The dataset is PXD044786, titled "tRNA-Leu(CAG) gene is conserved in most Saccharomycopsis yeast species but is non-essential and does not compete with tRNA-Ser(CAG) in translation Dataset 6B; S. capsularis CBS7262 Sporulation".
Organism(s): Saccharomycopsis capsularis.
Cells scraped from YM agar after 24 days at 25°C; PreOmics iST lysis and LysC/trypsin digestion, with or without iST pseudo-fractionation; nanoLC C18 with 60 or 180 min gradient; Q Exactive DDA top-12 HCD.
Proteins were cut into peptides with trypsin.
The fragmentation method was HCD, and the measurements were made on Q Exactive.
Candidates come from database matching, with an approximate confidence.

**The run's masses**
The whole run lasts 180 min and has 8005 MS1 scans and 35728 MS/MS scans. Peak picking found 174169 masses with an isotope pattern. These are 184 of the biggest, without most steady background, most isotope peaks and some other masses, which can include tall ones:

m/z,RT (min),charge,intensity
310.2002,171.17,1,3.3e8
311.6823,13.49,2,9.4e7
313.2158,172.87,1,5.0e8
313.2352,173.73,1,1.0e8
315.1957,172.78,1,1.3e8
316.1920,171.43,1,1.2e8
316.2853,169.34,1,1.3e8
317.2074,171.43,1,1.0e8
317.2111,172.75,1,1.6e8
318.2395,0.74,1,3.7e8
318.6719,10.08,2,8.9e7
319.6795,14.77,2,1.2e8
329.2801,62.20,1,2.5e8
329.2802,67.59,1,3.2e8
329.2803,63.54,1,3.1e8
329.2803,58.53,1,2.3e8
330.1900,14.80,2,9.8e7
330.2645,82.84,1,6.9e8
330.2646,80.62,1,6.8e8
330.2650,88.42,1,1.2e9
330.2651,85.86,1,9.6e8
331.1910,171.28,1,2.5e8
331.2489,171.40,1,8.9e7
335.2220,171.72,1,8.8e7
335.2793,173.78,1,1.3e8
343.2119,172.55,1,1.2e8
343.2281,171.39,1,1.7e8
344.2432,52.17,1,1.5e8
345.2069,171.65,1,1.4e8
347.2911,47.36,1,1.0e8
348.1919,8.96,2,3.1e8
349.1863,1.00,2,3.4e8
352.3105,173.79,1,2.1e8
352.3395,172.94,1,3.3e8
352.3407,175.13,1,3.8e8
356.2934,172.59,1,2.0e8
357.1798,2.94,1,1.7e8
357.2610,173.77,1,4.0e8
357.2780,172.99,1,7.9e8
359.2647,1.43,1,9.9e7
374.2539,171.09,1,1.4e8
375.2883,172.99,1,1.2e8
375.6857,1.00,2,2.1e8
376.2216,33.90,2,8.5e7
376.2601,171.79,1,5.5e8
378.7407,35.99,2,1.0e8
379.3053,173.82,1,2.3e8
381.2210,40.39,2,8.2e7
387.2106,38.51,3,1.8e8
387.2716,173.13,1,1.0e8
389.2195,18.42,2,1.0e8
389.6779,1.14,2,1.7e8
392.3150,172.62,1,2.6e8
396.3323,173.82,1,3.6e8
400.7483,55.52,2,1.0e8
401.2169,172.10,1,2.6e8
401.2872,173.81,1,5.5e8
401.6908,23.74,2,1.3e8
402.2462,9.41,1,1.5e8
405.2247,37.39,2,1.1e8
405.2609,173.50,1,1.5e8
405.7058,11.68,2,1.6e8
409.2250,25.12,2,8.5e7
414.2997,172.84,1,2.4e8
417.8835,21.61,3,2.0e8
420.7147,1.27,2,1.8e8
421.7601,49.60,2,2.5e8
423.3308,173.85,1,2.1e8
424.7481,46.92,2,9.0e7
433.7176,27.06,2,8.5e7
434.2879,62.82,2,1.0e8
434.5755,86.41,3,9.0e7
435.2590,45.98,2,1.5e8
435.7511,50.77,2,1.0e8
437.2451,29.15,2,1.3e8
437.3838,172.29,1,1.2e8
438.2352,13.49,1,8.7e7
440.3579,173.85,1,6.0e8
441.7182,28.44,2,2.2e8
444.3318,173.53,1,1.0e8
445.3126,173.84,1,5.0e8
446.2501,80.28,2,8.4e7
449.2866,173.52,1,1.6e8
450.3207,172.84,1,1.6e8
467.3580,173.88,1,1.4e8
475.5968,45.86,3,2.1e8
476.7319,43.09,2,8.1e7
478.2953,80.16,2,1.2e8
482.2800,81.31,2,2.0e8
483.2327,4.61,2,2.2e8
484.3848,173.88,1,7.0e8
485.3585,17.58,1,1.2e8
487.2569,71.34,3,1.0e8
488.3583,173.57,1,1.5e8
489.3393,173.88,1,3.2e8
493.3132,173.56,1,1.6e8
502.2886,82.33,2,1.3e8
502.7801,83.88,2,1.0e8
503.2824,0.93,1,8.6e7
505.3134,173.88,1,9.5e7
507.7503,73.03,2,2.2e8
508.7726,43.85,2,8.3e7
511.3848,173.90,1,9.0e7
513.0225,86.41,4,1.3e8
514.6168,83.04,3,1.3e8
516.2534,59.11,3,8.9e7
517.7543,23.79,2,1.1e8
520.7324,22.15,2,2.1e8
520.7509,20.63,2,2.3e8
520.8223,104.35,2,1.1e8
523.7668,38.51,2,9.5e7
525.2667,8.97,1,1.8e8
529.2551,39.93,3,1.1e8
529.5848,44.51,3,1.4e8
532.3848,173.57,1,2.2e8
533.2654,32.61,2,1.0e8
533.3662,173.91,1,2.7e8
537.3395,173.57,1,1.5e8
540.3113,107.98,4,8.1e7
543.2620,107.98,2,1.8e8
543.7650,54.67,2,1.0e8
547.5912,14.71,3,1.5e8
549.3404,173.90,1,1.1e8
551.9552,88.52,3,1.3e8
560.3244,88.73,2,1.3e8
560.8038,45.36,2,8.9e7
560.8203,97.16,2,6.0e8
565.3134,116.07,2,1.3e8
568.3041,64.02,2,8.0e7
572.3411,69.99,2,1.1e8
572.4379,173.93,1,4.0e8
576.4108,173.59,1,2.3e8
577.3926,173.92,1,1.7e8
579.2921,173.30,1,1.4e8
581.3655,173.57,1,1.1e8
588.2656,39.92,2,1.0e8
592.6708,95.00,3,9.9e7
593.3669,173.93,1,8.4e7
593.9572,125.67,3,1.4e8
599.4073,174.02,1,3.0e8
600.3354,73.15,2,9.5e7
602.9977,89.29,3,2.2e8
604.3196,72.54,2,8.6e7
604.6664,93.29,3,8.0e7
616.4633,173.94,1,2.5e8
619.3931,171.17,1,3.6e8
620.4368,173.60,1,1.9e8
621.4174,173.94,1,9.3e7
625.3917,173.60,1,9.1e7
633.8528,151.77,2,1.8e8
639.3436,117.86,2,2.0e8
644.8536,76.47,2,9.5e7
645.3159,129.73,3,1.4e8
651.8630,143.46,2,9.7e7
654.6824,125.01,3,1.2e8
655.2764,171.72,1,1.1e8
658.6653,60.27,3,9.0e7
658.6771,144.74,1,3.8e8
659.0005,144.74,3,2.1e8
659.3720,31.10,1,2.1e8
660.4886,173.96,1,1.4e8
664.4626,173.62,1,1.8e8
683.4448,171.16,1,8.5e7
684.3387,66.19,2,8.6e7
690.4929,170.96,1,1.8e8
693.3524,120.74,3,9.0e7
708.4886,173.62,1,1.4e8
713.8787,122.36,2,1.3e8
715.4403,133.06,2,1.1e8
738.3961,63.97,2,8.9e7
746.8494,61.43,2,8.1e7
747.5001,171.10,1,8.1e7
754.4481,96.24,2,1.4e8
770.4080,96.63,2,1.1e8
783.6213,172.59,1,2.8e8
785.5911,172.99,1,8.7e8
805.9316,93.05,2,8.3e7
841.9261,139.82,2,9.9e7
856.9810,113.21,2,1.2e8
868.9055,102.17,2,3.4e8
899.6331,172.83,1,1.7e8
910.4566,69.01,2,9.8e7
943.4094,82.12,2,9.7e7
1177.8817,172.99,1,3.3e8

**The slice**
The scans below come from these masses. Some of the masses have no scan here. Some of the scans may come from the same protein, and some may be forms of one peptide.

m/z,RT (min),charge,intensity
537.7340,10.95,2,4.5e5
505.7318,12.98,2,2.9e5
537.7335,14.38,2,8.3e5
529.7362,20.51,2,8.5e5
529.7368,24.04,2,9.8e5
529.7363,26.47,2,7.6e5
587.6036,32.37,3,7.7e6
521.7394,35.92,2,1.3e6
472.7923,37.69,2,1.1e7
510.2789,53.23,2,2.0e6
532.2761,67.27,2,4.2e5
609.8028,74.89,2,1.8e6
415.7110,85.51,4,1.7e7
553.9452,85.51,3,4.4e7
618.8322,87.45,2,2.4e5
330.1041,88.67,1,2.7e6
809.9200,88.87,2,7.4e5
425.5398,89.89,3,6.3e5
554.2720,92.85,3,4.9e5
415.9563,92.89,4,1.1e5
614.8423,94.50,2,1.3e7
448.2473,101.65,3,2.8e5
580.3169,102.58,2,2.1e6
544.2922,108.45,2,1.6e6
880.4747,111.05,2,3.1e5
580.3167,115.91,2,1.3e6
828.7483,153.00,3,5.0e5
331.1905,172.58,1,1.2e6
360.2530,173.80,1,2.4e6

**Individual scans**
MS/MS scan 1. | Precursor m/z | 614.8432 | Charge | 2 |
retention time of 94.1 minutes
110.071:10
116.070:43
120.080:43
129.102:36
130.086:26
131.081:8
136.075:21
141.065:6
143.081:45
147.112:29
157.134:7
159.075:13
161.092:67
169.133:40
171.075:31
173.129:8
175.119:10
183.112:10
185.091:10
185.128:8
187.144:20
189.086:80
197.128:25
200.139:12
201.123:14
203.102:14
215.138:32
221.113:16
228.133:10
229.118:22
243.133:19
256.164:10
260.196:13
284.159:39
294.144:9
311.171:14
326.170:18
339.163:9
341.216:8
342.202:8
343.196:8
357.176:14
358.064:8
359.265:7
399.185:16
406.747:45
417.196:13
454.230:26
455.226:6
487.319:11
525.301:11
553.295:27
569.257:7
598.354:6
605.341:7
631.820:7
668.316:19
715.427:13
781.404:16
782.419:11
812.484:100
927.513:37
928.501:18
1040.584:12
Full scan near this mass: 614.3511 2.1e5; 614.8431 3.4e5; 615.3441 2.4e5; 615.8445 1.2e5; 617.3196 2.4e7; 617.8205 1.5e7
Proposed peptides:
1. STLDPVEQVLK [99%]
Source protein: non-chaperonin molecular chaperone ATPase (DASC09_016830, A0AAV5QHV0, Saccharomycopsis crataegensis)
Labelled peaks: 812.484: y7 | 189.086: b2 | 161.092: a2 | 406.747: y7^2 | 169.133: internal PV-CO | 284.159: b3-H2O | 927.513: y8 | 129.102: y1-H2O | 215.138: internal TL | 171.075: b2-H2O | 147.112: y1 | 553.295: internal PVEQV | 454.230: internal PVEQ | 130.086: y1-NH3 | 197.128: internal PV | 229.118: internal LD | 187.144: internal TL-CO | 326.170: internal LDP | 399.185: b4-H2O | 201.123: internal LD-CO | 357.176: internal VEQ | 417.196: b4 | 715.427: y6 | 260.196: y2 | 1040.584: y9 | 200.139: internal QV-CO | 487.319: y4 | 228.133: internal QV | 339.163: internal VEQ-H2O | 341.216: internal QVL | 359.265: y3 | 598.354: y5-H2O

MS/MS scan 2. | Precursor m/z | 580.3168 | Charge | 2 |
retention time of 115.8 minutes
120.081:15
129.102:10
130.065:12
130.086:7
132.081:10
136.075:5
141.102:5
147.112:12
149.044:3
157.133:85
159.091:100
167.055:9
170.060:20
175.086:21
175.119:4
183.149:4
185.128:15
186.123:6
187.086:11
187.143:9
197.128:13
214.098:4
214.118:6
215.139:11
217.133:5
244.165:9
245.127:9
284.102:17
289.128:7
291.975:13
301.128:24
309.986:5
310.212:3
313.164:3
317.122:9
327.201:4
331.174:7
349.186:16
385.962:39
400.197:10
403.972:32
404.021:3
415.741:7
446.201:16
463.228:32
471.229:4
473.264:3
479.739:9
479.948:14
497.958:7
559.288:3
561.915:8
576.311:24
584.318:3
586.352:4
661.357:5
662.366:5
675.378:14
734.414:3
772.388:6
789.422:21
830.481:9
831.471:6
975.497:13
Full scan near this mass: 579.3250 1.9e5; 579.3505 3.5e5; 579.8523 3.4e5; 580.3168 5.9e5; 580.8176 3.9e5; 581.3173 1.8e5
Proposed peptides:
1. AIWNVINW[Oxidation]K [90%]
Source protein: Superoxide dismutase (DASC09_019920, A0AAV5QJ74, Saccharomycopsis crataegensis)
Labelled peaks: 159.091: Imm-W | 157.133: a2 | 463.228: y3 | 576.311: y4 | 301.128: internal WN | 789.422: y6 | 349.186: y2 | 446.201: y3-NH3 | 185.128: b2 | 675.378: y5 | 975.497: y7 | 147.112: y1 | 400.197: internal WNV | 129.102: y1-H2O | 479.739: y7-NH3^2 | 317.122: internal NW[Oxidation] | 331.174: y2-H2O | 289.128: internal NW[Oxidation]-CO | 130.086: y1-NH3 | 772.388: y6-NH3 | 214.118: internal NV | 186.123: internal NV-CO | 327.201: internal NVI | 559.288: y4-NH3 | 584.318: b5

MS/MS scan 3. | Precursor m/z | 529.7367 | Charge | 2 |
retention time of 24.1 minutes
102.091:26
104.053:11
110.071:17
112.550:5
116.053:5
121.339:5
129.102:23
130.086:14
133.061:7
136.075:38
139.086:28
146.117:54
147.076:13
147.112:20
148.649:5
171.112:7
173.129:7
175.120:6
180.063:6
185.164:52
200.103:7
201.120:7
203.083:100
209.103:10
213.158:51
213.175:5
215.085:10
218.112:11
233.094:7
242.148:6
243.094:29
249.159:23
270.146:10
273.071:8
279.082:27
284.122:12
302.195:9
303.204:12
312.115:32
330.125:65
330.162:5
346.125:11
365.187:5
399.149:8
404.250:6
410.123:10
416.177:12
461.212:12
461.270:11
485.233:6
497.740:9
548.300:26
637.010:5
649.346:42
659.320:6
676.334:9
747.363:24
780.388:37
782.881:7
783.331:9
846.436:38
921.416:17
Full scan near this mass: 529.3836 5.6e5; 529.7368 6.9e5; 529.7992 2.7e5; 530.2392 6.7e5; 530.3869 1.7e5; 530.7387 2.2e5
Proposed peptides:
1. M[Oxidation]MMTSGTGVK [60%]
2. MM[Oxidation]MTSGTGVK [40%]
The fragments leave the site open.
Source protein: ADP/ATP translocase (DASC09_022960, A0AAV5QJW1, Saccharomycopsis crataegensis)
Labelled peaks, taking the likeliest candidate: 649.346: y7 | 780.388: y8 | 279.082: b2 | 548.300: y6 | 129.102: y1-H2O | 147.112: y1 | 130.086: y1-NH3 | 303.204: y3 | 346.125: b3-CH4SO | 461.270: y5 | 104.053: Imm-M | 215.085: b2-CH4SO | 410.123: b3 | 497.740: precursor-CH4SO^2 | 404.250: y4

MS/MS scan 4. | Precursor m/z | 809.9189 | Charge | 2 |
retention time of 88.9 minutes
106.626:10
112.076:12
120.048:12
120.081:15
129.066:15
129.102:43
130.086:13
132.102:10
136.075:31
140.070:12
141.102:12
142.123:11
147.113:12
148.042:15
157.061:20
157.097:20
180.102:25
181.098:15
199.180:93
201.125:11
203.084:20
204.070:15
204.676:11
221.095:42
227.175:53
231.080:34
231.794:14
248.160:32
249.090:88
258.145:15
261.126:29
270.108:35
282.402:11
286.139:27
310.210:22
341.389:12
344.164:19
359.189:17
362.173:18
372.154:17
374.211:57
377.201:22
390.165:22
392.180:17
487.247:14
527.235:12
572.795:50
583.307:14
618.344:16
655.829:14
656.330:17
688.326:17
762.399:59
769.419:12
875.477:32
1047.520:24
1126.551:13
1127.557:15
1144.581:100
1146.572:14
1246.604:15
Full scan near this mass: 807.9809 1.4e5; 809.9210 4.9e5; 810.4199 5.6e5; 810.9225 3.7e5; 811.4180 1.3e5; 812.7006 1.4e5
Proposed peptides:
1. LLM[Oxidation]TPGDLGSLQE[Methyl]SK [55%]
2. something else [45%]
Source protein: Glycogen [starch] synthase (DASC09_047170, A0AAV5QR77, Saccharomycopsis crataegensis), if the peptide is right
Labelled peaks: 1144.581: y11 | 199.180: a2 | 762.399: y7 | 374.211: b3 | 227.175: b2 | 572.795: y11^2 | 129.102: y1-H2O | 270.108: internal PGD | 875.477: y8 | 286.139: internal GDL | 1047.520: y10 | 310.210: b3-CH4SO | 377.201: y3 | 344.164: internal LM[Oxidation]T-H2O | 362.173: internal LM[Oxidation]T | 359.189: y3-H2O | 688.326: y13-NH3^2 | 618.344: y5 | 1127.557: y11-NH3 | 258.145: internal LGS | 487.247: y4-H2O | 130.086: y1-NH3 | 147.113: y1

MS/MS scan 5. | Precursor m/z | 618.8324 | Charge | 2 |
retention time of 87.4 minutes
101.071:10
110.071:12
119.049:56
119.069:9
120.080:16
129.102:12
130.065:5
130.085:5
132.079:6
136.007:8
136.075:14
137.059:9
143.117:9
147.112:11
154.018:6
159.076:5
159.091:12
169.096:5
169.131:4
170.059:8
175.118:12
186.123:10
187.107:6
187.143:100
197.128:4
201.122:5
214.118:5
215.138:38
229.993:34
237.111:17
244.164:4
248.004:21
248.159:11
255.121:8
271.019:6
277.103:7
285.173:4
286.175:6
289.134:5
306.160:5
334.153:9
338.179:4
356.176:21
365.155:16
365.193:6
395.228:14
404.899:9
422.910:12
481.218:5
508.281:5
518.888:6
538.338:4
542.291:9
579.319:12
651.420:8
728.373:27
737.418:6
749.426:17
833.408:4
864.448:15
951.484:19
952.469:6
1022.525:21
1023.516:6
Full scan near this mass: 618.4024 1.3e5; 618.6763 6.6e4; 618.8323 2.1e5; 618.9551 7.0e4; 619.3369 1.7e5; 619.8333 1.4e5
Proposed peptides:
1. TIASDGIAGLYR [99%]
Source protein: ADP/ATP translocase (DASC09_022960, A0AAV5QJW1, Saccharomycopsis crataegensis)
Labelled peaks: 187.143: a2 | 215.138: b2 | 1022.525: y10 | 951.484: y9 | 749.426: y7 | 864.448: y8 | 136.075: Imm-Y | 579.319: y5 | 175.118: y1 | 286.175: b3 | 508.281: y4 | 197.128: b2-H2O | 338.179: y2

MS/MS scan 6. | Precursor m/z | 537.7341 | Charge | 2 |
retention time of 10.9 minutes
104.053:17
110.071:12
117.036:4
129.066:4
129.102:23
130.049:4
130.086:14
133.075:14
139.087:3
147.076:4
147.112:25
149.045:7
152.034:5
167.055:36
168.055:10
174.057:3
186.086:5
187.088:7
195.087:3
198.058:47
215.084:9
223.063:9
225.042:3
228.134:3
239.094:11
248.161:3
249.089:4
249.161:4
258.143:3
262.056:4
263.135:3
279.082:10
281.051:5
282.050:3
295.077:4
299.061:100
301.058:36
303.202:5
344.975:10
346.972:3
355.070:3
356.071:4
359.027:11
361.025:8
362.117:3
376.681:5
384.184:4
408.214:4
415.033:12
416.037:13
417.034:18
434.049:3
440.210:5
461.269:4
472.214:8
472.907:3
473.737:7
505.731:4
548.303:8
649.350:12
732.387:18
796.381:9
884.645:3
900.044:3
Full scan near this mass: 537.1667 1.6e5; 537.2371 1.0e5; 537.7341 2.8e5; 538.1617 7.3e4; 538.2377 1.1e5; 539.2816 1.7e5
Proposed peptides:
1. MM[Oxidation]M[Oxidation]TSGTGVK [85%]
2. M[Oxidation]MM[Oxidation]TSGTGVK [15%]
The fragments leave the site open.
Source protein: ADP/ATP translocase (DASC09_022960, A0AAV5QJW1, Saccharomycopsis crataegensis)
Labelled peaks, taking the likeliest candidate: 147.112: y1 | 129.102: y1-H2O | 732.387: y8-CH4SO | 104.053: Imm-M | 130.086: y1-NH3 | 649.350: y7 | 279.082: b2 | 215.084: b2-CH4SO | 796.381: y8 | 548.303: y6 | 472.214: y9^2 | 303.202: y3 | 505.731: precursor-CH4SO^2 | 461.269: y5 | 362.117: b3-CH4SO

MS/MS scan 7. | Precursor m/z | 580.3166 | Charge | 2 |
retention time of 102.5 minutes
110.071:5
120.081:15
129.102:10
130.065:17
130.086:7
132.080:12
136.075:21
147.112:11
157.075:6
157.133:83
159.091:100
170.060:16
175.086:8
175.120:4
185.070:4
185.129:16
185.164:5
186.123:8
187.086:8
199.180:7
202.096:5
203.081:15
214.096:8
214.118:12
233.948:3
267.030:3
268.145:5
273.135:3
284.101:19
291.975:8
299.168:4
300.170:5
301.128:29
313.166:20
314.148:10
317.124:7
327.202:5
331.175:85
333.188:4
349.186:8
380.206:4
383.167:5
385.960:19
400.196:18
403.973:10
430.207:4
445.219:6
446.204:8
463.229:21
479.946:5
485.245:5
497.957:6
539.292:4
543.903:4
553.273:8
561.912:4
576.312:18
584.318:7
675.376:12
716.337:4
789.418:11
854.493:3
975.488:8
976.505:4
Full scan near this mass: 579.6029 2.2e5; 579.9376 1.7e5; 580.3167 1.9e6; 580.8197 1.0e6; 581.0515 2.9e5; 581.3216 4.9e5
Same precursor as scan 2, but 13 min earlier. Shared peaks include that scan's b5, y1, y2, y3, y4, y5, y6 and y7.
Proposed peptides:
1. AIWNVINW[Oxidation]K [75%]
2. something else [25%]
Source protein: Superoxide dismutase (DASC09_019920, A0AAV5QJ74, Saccharomycopsis crataegensis), if the peptide is right
Labelled peaks: 159.091: Imm-W | 331.175: y2-H2O | 157.133: a2 | 463.229: y3 | 576.312: y4 | 400.196: internal WNV | 185.129: b2 | 675.376: y5 | 789.418: y6 | 147.112: y1 | 129.102: y1-H2O | 446.204: y3-NH3 | 349.186: y2 | 975.488: y7 | 584.318: b5 | 130.086: y1-NH3 | 445.219: y3-H2O | 327.202: internal NVI | 485.245: b4 | 430.207: internal INW[Oxidation]

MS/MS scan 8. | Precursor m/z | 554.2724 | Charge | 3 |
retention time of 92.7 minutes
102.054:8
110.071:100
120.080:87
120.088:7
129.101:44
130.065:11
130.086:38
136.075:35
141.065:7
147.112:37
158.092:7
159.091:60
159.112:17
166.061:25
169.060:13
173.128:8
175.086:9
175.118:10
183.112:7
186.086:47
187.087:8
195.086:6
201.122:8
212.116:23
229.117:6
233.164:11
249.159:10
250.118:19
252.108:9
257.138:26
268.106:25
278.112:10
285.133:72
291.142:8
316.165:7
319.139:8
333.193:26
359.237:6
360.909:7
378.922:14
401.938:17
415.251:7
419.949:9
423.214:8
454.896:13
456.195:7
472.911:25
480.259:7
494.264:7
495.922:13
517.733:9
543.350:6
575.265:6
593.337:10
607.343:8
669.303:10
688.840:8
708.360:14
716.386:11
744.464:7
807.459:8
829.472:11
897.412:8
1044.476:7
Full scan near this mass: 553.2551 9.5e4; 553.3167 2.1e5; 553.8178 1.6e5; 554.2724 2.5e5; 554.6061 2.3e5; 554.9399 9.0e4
Proposed peptides:
1. FHGGGFVNHN[Deamidated]LFWK [98%]
Source protein: Superoxide dismutase (DASC09_019920, A0AAV5QJ74, Saccharomycopsis crataegensis)
Labelled peaks: 110.071: Imm-H | 120.080: Imm-F | 285.133: b2 | 159.091: Imm-W | 129.101: y1-H2O | 130.086: y1-NH3 | 147.112: y1 | 333.193: y2 | 257.138: a2 | 708.360: y5 | 593.337: y4 | 252.108: internal NH | 688.840: y12^2 | 201.122: internal N[Deamidated]L-CO | 423.214: y6^2 | 319.139: internal GGGF | 480.259: y3 | 456.195: b5 | 316.165: y2-NH3 | 195.086: internal HG | 229.117: internal N[Deamidated]L

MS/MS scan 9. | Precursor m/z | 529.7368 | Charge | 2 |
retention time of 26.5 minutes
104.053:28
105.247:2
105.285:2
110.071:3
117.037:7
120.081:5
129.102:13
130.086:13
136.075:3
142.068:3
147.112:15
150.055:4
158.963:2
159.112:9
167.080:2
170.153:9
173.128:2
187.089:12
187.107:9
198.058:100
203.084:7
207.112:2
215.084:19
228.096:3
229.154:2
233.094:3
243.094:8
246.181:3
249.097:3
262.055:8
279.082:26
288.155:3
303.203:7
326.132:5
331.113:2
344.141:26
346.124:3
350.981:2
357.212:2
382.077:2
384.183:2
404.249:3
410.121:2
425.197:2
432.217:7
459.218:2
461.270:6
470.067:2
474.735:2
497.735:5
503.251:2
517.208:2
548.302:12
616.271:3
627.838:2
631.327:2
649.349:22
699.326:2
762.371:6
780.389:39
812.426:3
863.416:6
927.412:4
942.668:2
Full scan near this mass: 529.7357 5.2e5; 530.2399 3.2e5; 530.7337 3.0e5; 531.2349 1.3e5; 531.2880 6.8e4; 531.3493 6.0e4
Against scan 6, this peptide measures about 15.99 Da lighter. Recurring here: that scan's b2, y1, y3, y5, y6 and y7. Moved by the same mass: scan 6's y8 to 780.389.
Proposed peptides:
1. MM[Oxidation]MTSGTGVK [90%]
2. M[Oxidation]MMTSGTGVK [5%]
The fragments leave the site open.
Source protein: ADP/ATP translocase (DASC09_022960, A0AAV5QJW1, Saccharomycopsis crataegensis)
Labelled peaks, taking the likeliest candidate: 780.389: y8 | 104.053: Imm-M | 279.082: b2 | 649.349: y7 | 215.084: b2-CH4SO | 147.112: y1 | 129.102: y1-H2O | 130.086: y1-NH3 | 548.302: y6 | 303.203: y3 | 762.371: y8-H2O | 461.270: y5 | 497.735: precursor-CH4SO^2 | 346.124: b3-CH4SO | 404.249: y4 | 246.181: y2 | 410.121: b3 | 229.154: y2-NH3

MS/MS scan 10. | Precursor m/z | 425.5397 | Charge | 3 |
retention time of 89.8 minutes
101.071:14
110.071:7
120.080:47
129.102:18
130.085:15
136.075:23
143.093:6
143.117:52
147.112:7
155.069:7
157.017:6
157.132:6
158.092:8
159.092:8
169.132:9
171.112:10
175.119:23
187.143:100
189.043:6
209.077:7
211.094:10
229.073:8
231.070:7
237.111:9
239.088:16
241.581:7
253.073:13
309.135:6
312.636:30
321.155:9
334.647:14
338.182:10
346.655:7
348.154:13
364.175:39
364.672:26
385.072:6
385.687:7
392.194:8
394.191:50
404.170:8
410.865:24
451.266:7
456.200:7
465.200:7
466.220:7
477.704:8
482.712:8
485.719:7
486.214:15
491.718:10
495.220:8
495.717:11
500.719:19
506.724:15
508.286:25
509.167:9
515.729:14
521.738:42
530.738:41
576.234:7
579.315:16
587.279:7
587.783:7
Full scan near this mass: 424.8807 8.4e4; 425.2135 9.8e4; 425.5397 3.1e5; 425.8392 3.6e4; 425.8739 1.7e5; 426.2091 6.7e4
Compared with scan 5, this peptide measures about 37.95 Da heavier. Recurring here: that scan's y1, y2, y4 and y5.
Proposed peptides:
1. TIASDGIAGLYR + a calcium ion in place of two protons (+37.947 Da) (site open) [90%]
Source protein: ADP/ATP translocase (DASC09_022960, A0AAV5QJW1, Saccharomycopsis crataegensis)
Labelled peaks: 187.143: a2 | 521.738: y10-H2O^2 | 530.738: y10^2 | 508.286: y4 | 175.119: y1 | 136.075: Imm-Y | 579.315: y5 | 486.214: y9-H2O^2 | 338.182: y2 | 321.155: y2-NH3 | 158.092: y1-NH3 | 495.220: y9^2 | 451.266: y3 | 587.783: y11^2 iso1 | 587.279: y11^2

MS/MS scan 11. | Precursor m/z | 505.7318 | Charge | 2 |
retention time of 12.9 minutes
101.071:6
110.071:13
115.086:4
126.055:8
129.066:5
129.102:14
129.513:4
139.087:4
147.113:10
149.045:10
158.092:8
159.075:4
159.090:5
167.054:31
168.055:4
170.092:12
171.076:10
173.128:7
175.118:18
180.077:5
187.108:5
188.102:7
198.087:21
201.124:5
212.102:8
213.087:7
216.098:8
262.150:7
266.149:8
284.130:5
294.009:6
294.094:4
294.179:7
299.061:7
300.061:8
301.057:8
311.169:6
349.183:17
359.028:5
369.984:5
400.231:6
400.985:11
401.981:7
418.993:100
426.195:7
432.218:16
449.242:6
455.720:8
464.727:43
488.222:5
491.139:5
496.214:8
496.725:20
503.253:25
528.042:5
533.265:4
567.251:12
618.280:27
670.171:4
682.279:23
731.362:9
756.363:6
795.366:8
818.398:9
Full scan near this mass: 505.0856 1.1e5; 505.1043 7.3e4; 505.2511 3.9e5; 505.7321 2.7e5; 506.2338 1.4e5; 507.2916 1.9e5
Proposed peptides:
1. QSLDAM[Oxidation]SSR [99%]
Source protein: Glycogen [starch] synthase (DASC09_047170, A0AAV5QR77, Saccharomycopsis crataegensis)
Labelled peaks: 618.280: y6-CH4SO | 503.253: y5-CH4SO | 682.279: y6 | 198.087: b2-H2O | 496.725: precursor-H2O^2 | 175.118: y1 | 349.183: y3 | 432.218: y4-CH4SO | 567.251: y5 | 731.362: y7-CH4SO | 818.398: y8-CH4SO | 216.098: b2 | 158.092: y1-NH3 | 496.214: y4 | 795.366: y7 | 188.102: a2 | 426.195: b4-H2O | 262.150: y2 | 311.169: b3-H2O | 101.071: a1 | 284.130: y5^2

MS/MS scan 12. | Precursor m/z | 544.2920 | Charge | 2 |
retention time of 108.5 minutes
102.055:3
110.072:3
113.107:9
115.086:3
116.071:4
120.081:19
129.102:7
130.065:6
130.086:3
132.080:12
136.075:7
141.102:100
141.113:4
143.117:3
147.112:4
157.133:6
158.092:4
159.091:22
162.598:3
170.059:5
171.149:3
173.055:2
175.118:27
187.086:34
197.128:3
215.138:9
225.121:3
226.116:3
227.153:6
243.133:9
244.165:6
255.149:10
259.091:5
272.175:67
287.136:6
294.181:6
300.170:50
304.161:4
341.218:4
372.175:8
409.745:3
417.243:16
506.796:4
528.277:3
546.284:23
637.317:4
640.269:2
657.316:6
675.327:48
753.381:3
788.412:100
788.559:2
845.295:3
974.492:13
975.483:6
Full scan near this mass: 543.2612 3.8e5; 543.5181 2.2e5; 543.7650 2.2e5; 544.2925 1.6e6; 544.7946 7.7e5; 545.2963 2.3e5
Proposed peptides:
1. LWIEELER [99%]
Source protein: Respiratory supercomplex factor 1, mitochondrial (DASC09_060160, A0AAV5QW66, Saccharomycopsis crataegensis)
Labelled peaks: 788.412: y6 | 272.175: a2 | 300.170: b2 | 675.327: y5 | 175.118: y1 | 546.284: y4 | 159.091: Imm-W | 417.243: y3 | 974.492: y7 | 243.133: internal IE | 215.138: internal IE-CO | 372.175: internal IEE | 657.316: y5-H2O | 287.136: y2-NH3 | 259.091: internal EE | 158.092: y1-NH3 | 304.161: y2 | 102.055: Imm-E | 225.121: internal IE-H2O | 528.277: y4-H2O

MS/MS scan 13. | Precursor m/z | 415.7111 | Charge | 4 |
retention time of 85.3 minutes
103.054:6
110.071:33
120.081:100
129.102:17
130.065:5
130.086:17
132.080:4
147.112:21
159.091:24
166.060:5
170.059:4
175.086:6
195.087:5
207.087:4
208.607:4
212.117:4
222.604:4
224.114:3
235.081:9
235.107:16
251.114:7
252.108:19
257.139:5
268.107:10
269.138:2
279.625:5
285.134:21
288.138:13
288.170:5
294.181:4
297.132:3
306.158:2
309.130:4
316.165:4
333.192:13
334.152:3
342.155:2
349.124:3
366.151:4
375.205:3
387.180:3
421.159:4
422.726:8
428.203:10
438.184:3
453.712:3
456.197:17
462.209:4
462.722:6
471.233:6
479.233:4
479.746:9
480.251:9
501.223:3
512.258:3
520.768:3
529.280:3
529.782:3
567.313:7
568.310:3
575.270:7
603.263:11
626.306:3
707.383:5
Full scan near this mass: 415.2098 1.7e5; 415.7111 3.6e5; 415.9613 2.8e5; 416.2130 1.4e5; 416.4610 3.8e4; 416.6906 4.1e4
Compared with scan 8, the neutral mass is about 0.98 Da lighter. Shared peaks include scan 8's b2, b5, y1 and y2. Moved by the same mass, divided by the ion's charge: scan 8's y5 to 707.383, y6^2 to 422.726.
Proposed peptides:
1. FHGGGFVNHNLFWK [99%]
Source protein: Superoxide dismutase (DASC09_019920, A0AAV5QJ74, Saccharomycopsis crataegensis)
Labelled peaks: 120.081: Imm-F | 110.071: Imm-H | 159.091: Imm-W | 147.112: y1 | 285.134: b2 | 252.108: internal NH | 456.197: b5 | 130.086: y1-NH3 | 129.102: y1-H2O | 333.192: y2 | 603.263: b6 | 428.203: a5 | 480.251: y7^2 iso1 | 479.746: y7^2 | 422.726: y6^2 | 575.270: a6 | 471.233: y7-NH3^2 | 707.383: y5 | 257.139: a2 | 195.087: internal HG | 479.233: internal NHNL | 309.130: internal HGGG | 366.151: internal NHN | 316.165: y2-NH3 | 529.782: y8^2 iso1 | 334.152: internal FW | 520.768: y8-NH3^2 | 529.280: y8^2 | 438.184: b5-H2O | 224.114: internal NH-CO | 512.258: internal HNLF | 306.158: internal FW-CO | 342.155: b3

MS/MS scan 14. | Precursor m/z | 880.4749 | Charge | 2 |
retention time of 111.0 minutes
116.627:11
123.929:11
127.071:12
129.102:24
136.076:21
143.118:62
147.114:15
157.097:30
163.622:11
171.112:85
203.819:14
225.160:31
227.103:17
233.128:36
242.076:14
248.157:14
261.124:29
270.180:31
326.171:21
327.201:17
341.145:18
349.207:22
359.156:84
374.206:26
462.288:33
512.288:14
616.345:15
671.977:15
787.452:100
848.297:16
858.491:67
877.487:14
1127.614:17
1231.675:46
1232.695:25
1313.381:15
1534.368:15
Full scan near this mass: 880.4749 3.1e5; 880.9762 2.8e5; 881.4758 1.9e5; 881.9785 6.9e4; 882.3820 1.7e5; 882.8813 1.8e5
Proposed peptides:
1. GIVGSDPYLAPEVLTTK [99%]
Source protein: non-specific serine/threonine protein kinase (DASC09_013230, A0AAV5QGV4, Saccharomycopsis crataegensis)
Labelled peaks: 787.452: y7 | 171.112: b2 | 359.156: internal VGSD | 858.491: y8 | 143.118: a2 | 1231.675: y11 | 233.128: internal PY-CO | 462.288: y4 | 270.180: b3 | 157.097: internal VG | 261.124: internal PY | 374.206: internal PYL | 129.102: y1-H2O | 349.207: y3 | 326.171: internal PEV | 136.076: Imm-Y | 227.103: internal PE | 327.201: b4 | 147.114: y1 | 616.345: y11^2 | 248.157: y2

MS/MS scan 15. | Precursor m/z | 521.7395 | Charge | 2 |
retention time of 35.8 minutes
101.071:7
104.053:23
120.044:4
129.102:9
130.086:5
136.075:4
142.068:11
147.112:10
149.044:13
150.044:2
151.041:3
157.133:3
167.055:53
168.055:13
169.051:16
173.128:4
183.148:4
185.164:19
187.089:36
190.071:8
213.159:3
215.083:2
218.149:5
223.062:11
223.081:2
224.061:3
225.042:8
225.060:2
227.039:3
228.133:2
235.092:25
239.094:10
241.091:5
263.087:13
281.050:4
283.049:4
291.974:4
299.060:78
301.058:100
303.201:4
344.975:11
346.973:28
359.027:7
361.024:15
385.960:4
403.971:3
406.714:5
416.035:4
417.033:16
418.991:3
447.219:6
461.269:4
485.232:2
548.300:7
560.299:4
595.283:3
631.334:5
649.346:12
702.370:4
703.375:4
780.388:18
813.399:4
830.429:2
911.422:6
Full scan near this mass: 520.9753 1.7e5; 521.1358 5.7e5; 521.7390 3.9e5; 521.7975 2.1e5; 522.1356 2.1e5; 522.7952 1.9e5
Compared with scan 9, this peptide measures about 15.99 Da lighter. Recurring here: scan 9's y1, y3, y5, y6, y7 and y8. Moved by the same mass: that scan's b2 to 263.087.
Proposed peptides:
1. MMMTSGTGVK [99%]
Source protein: ADP/ATP translocase (DASC09_022960, A0AAV5QJW1, Saccharomycopsis crataegensis)
Labelled peaks: 235.092: a2 | 104.053: Imm-M | 780.388: y8 | 263.087: b2 | 649.346: y7 | 147.112: y1 | 129.102: y1-H2O | 548.300: y6 | 911.422: y9 | 631.334: y7-H2O | 130.086: y1-NH3 | 461.269: y5 | 303.201: y3

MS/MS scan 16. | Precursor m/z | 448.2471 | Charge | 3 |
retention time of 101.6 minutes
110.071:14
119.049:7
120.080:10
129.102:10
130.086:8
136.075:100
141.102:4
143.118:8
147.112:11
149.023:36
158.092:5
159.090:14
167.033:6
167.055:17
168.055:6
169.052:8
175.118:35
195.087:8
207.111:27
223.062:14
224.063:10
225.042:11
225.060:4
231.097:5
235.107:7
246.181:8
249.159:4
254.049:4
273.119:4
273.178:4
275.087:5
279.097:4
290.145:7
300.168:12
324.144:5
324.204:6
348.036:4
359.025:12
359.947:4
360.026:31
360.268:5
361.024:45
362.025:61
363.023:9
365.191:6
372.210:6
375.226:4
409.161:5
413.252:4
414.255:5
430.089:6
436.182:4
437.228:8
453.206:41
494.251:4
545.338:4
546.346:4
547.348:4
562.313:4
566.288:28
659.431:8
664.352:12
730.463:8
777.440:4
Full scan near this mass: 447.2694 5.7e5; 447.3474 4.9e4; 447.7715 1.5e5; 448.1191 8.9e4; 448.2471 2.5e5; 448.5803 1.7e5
Proposed peptides:
1. LWHGIGILYDR [99%]
Source protein: Transcription regulator (DASC09_009380, A0AAV5QHI0, Saccharomycopsis crataegensis)
Labelled peaks: 136.075: Imm-Y | 453.206: y3 | 175.118: y1 | 566.288: y4 | 159.090: Imm-W | 110.071: Imm-H | 664.352: b6 | 300.168: b2 | 437.228: b3 | 290.145: y2 | 365.191: internal HGIG | 158.092: y1-NH3 | 273.119: y2-NH3 | 494.251: b4 | 436.182: y3-NH3 | 777.440: b7

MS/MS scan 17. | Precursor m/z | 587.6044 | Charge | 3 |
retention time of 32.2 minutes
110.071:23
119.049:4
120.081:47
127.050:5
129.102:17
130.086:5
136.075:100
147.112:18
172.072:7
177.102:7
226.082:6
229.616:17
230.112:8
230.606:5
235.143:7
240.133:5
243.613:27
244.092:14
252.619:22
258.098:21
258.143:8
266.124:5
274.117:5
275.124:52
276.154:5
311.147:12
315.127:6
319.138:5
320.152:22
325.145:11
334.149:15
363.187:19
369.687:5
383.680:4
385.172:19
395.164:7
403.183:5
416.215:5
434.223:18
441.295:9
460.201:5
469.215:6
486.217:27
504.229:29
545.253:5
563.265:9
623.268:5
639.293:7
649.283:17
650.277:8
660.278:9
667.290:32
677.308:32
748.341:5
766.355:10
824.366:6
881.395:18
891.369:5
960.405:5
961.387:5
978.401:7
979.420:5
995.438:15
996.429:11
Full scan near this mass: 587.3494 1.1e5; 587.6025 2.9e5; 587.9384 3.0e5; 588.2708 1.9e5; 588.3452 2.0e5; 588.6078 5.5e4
Proposed peptides: not identified

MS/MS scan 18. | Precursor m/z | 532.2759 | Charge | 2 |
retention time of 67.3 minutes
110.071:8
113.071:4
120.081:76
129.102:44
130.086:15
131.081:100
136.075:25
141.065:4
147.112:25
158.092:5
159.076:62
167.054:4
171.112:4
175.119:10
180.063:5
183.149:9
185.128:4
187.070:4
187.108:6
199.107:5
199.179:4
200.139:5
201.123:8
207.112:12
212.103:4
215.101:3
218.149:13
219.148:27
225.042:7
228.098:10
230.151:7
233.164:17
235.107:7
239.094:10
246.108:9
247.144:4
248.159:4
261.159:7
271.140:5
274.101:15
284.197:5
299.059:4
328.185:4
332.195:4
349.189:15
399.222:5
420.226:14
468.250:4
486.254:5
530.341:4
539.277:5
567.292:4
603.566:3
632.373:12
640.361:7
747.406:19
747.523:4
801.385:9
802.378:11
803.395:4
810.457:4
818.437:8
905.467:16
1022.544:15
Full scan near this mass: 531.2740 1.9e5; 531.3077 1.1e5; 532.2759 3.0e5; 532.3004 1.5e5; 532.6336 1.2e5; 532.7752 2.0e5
Proposed peptides:
1. SASADVLAMAK [99%]
Source protein: Cytochrome b-c1 complex subunit Rieske, mitochondrial (DASC09_043620, A0AAV5QR28, Saccharomycopsis crataegensis)
Labelled peaks: 131.081: a2 | 159.076: b2 | 129.102: y1-H2O | 147.112: y1 | 747.406: y7 | 905.467: y9 | 274.101: internal SAD | 130.086: y1-NH3 | 349.189: y3 | 420.226: y4 | 218.149: y2 | 632.373: y6 | 228.098: b3-H2O | 246.108: b3 | 201.123: y2-NH3 | 818.437: y8 | 187.108: internal DV-CO | 200.139: y2-H2O | 284.197: internal VLA | 399.222: internal ADVL | 141.065: b2-H2O | 187.070: internal AD | 185.128: internal LA | 328.185: internal DVL | 215.101: internal DV

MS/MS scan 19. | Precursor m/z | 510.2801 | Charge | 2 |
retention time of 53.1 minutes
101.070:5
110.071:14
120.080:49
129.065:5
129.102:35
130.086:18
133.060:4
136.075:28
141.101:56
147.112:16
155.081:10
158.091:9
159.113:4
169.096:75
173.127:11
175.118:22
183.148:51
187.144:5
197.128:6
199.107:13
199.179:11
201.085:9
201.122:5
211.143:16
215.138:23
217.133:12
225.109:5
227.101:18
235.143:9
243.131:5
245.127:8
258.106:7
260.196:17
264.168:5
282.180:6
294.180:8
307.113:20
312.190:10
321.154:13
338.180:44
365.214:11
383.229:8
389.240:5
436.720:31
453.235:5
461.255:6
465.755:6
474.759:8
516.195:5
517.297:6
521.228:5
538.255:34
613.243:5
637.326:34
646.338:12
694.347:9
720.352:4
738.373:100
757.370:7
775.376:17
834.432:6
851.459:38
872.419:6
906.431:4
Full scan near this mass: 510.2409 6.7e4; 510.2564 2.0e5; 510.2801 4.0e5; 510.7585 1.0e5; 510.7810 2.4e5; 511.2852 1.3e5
Proposed peptides:
1. APITVAEYR [99%]
Source protein: Glycogen [starch] synthase (DASC09_047170, A0AAV5QR77, Saccharomycopsis crataegensis)
Labelled peaks: 738.373: y6 | 169.096: b2 | 141.101: a2 | 183.148: internal PI-CO | 338.180: y2 | 851.459: y7 | 538.255: y4 | 637.326: y5 | 136.075: Imm-Y | 215.138: internal IT | 175.118: y1 | 211.143: internal PI | 321.154: y2-NH3 | 365.214: b4-H2O | 173.127: internal TV-CO | 312.190: internal PIT | 158.091: y1-NH3 | 201.085: internal AE | 474.759: y8^2 | 383.229: b4 | 294.180: internal PIT-H2O | 197.128: internal IT-H2O | 834.432: y7-NH3 | 282.180: b3 | 465.755: y8-H2O^2 | 521.228: y4-NH3 | 264.168: b3-H2O | 187.144: internal IT-CO | 201.122: internal TV

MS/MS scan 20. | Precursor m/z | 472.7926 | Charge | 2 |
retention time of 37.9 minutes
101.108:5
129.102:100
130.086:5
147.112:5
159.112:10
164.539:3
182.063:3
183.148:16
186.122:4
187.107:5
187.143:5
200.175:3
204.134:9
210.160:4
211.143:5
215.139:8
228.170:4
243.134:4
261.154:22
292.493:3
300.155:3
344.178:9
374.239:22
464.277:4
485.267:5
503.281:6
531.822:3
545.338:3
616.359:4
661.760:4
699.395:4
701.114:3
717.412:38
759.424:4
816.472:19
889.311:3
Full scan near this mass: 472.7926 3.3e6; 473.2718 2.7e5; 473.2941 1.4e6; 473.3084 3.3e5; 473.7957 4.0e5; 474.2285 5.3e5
Proposed peptides:
1. KVTLELGGK [99%]
Source protein: Aldehyde dehydrogenase 5, mitochondrial (DASC09_041190, A0AAV5QQU9, Saccharomycopsis crataegensis)
Labelled peaks: 129.102: y1-H2O | 717.412: y7 | 374.239: y4 | 261.154: y3 | 816.472: y8 | 344.178: internal TLE | 204.134: y2 | 215.139: internal TL | 503.281: y5 | 147.112: y1 | 187.107: y2-NH3 | 187.143: internal TL-CO | 101.108: a1 | 211.143: b2-NH3 | 130.086: y1-NH3 | 485.267: y5-H2O | 243.134: internal LE | 228.170: b2 | 210.160: b2-H2O | 186.122: y2-H2O | 464.277: precursor-NH3^2 | 699.395: y7-H2O | 616.359: y6 | 200.175: a2 | 300.155: internal ELG

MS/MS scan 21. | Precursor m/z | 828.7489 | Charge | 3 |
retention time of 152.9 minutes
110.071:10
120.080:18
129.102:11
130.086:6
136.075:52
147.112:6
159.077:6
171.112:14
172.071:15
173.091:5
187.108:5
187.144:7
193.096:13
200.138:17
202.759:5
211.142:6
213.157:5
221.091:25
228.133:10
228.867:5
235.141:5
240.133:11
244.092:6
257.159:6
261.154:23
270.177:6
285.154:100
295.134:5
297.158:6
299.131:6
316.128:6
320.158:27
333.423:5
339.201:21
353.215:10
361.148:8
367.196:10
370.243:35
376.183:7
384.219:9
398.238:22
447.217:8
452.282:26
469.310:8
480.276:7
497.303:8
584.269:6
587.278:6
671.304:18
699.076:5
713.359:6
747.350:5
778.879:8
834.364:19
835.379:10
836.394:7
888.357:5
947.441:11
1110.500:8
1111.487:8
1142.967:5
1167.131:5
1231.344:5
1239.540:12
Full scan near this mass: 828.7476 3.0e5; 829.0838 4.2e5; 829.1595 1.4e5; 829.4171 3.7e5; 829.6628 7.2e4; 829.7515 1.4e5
Proposed peptides:
1. LGNLVGYVSAGTIEYLYSHADNK [99%]
Source protein: Acetyl-CoA carboxylase (DASC09_011690, A0AAV5QGQ6, Saccharomycopsis crataegensis)
Labelled peaks: 285.154: b3 | 136.075: Imm-Y | 370.243: a4 | 320.158: internal VGY | 221.091: internal GY | 261.154: y2 | 398.238: b4 | 834.364: y7 | 671.304: y6 | 200.138: internal NL-CO | 172.071: internal GN | 171.112: b2 | 193.096: internal GY-CO | 1239.540: y10 | 129.102: y1-H2O | 947.441: y8 | 110.071: Imm-H | 228.133: internal NL | 384.219: internal GNLV | 469.310: a5 | 447.217: y4 | 497.303: b5 | 1110.500: y9 | 480.276: b5-NH3 | 376.183: y3 | 270.177: internal LVG | 584.269: y5 | 257.159: a3 | 130.086: y1-NH3 | 147.112: y1 | 159.077: internal SA | 747.350: y13-NH3^2 | 187.108: internal VS | 213.157: internal LV

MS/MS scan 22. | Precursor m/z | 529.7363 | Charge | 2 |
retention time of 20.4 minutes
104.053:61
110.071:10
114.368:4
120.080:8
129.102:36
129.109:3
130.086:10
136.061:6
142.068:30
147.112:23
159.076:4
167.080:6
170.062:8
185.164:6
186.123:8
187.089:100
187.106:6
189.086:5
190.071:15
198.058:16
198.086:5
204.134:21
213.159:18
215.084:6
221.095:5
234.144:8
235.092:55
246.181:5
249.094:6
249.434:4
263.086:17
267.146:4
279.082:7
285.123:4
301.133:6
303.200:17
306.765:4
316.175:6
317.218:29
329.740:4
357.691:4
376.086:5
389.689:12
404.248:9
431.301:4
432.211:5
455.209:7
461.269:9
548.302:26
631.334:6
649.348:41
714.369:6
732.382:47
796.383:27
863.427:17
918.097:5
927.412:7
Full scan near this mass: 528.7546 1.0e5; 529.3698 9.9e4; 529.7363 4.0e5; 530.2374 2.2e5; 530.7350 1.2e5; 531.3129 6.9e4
Same precursor as scan 9, but 6 min earlier. A modification may sit on another residue here, which would move the fragments between the two sites. Recurring here: that scan's y1, y2, y3, y4, y5, y6 and y7.
Proposed peptides:
1. MMM[Oxidation]TSGTGVK [99%]
Source protein: ADP/ATP translocase (DASC09_022960, A0AAV5QJW1, Saccharomycopsis crataegensis)
Labelled peaks: 104.053: Imm-M | 235.092: a2 | 732.382: y8-CH4SO | 649.348: y7 | 129.102: y1-H2O | 796.383: y8 | 548.302: y6 | 147.112: y1 | 863.427: y9-CH4SO | 303.200: y3 | 263.086: b2 | 389.689: y8-H2O^2 | 130.086: y1-NH3 | 404.248: y4 | 461.269: y5 | 279.082: internal MM[Oxidation] | 455.209: y9-H2O^2 | 631.334: y7-H2O | 316.175: y7-H2O^2 | 189.086: internal TS | 246.181: y2 | 159.076: internal GT

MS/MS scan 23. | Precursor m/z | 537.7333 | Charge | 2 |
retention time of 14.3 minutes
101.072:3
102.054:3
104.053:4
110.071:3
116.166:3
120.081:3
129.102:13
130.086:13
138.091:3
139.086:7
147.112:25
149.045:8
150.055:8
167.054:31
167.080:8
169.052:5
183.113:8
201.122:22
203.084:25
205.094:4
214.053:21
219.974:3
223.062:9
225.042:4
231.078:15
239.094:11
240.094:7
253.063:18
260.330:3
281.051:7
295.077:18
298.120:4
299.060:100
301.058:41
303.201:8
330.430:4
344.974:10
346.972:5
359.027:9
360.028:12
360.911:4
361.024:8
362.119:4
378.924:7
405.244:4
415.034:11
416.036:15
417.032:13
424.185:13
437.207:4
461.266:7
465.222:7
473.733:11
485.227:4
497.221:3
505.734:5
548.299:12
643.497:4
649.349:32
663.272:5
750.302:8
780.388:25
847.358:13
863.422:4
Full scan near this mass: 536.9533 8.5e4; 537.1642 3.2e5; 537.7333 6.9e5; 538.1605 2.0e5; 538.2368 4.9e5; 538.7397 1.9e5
The same precursor as scan 6, but 3 min later. A modification may sit on another residue here, which would move the fragments between the two sites. Recurring here: scan 6's y1, y3, y5, y6 and y7.
Proposed peptides:
1. M[Oxidation]M[Oxidation]MTSGTGVK [99%]
Source protein: ADP/ATP translocase (DASC09_022960, A0AAV5QJW1, Saccharomycopsis crataegensis)
Labelled peaks: 649.349: y7 | 780.388: y8 | 147.112: y1 | 295.077: b2 | 231.078: b2-CH4SO | 129.102: y1-H2O | 130.086: y1-NH3 | 548.299: y6 | 303.201: y3 | 461.266: y5 | 505.734: precursor-CH4SO^2 | 362.119: b3-CH4SO | 863.422: y9-CH4SO | 104.053: Imm-M

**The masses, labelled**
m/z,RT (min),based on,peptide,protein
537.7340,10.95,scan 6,MM[Oxidation]M[Oxidation]TSGTGVK (site uncertain),ADP/ATP translocase (A0AAV5QJW1)
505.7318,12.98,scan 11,QSLDAM[Oxidation]SSR,Glycogen [starch] synthase (A0AAV5QR77)
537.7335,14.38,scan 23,M[Oxidation]M[Oxidation]MTSGTGVK,ADP/ATP translocase (A0AAV5QJW1)
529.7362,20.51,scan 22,MMM[Oxidation]TSGTGVK,ADP/ATP translocase (A0AAV5QJW1)
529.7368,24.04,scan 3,M[Oxidation]MMTSGTGVK (site uncertain),ADP/ATP translocase (A0AAV5QJW1)
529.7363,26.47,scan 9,MM[Oxidation]MTSGTGVK (site uncertain),ADP/ATP translocase (A0AAV5QJW1)
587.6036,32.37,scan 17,unassigned,-
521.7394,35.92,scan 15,MMMTSGTGVK,ADP/ATP translocase (A0AAV5QJW1)
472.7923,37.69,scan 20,KVTLELGGK,"Aldehyde dehydrogenase 5, mitochondrial (A0AAV5QQU9)"
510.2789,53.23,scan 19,APITVAEYR,Glycogen [starch] synthase (A0AAV5QR77)
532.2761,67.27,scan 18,SASADVLAMAK,"Cytochrome b-c1 complex subunit Rieske, mitochondrial (A0AAV5QR28)"
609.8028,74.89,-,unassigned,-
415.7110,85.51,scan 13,FHGGGFVNHNLFWK,Superoxide dismutase (A0AAV5QJ74)
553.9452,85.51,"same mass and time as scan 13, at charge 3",FHGGGFVNHNLFWK,Superoxide dismutase (A0AAV5QJ74)
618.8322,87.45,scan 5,TIASDGIAGLYR,ADP/ATP translocase (A0AAV5QJW1)
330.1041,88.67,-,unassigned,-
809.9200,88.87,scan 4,LLM[Oxidation]TPGDLGSLQE[Methyl]SK (uncertain),"Glycogen [starch] synthase (A0AAV5QR77), if the peptide is right"
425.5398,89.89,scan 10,"TIASDGIAGLYR and a calcium ion in place of two protons (+37.947 Da), position not fixed by the fragments",ADP/ATP translocase (A0AAV5QJW1)
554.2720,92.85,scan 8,FHGGGFVNHN[Deamidated]LFWK,Superoxide dismutase (A0AAV5QJ74)
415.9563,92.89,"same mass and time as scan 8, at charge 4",FHGGGFVNHN[Deamidated]LFWK,Superoxide dismutase (A0AAV5QJ74)
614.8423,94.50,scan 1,STLDPVEQVLK,non-chaperonin molecular chaperone ATPase (A0AAV5QHV0)
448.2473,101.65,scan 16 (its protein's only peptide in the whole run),LWHGIGILYDR,Transcription regulator (A0AAV5QHI0) (rests on one peptide)
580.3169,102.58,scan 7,AIWNVINW[Oxidation]K (uncertain),"Superoxide dismutase (A0AAV5QJ74), if the peptide is right"
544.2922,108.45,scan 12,LWIEELER,"Respiratory supercomplex factor 1, mitochondrial (A0AAV5QW66)"
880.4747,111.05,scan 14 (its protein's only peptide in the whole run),GIVGSDPYLAPEVLTTK,non-specific serine/threonine protein kinase (A0AAV5QGV4) (rests on one peptide)
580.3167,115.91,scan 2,AIWNVINW[Oxidation]K,Superoxide dismutase (A0AAV5QJ74)
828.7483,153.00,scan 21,LGNLVGYVSAGTIEYLYSHADNK,Acetyl-CoA carboxylase (A0AAV5QGQ6)
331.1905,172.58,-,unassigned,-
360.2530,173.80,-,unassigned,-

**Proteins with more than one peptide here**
- Scans 2, 8 and 13: 2 peptides of Superoxide dismutase (DASC09_019920, A0AAV5QJ74, Saccharomycopsis crataegensis). These scans cover residues 97-110 and 211-219 of its 231 residues. Scan 7 may belong here too.
- Scans 3, 5, 6, 9, 10, 15, 22 and 23: 2 peptides of ADP/ATP translocase (DASC09_022960, A0AAV5QJW1, Saccharomycopsis crataegensis). These scans cover residues 163-174 and 238-247 of its 301 residues.
- Scans 11 and 19: 2 peptides of Glycogen [starch] synthase (DASC09_047170, A0AAV5QR77, Saccharomycopsis crataegensis). These scans cover residues 32-40 and 70-78 of its 690 residues. Scan 4 may belong here too.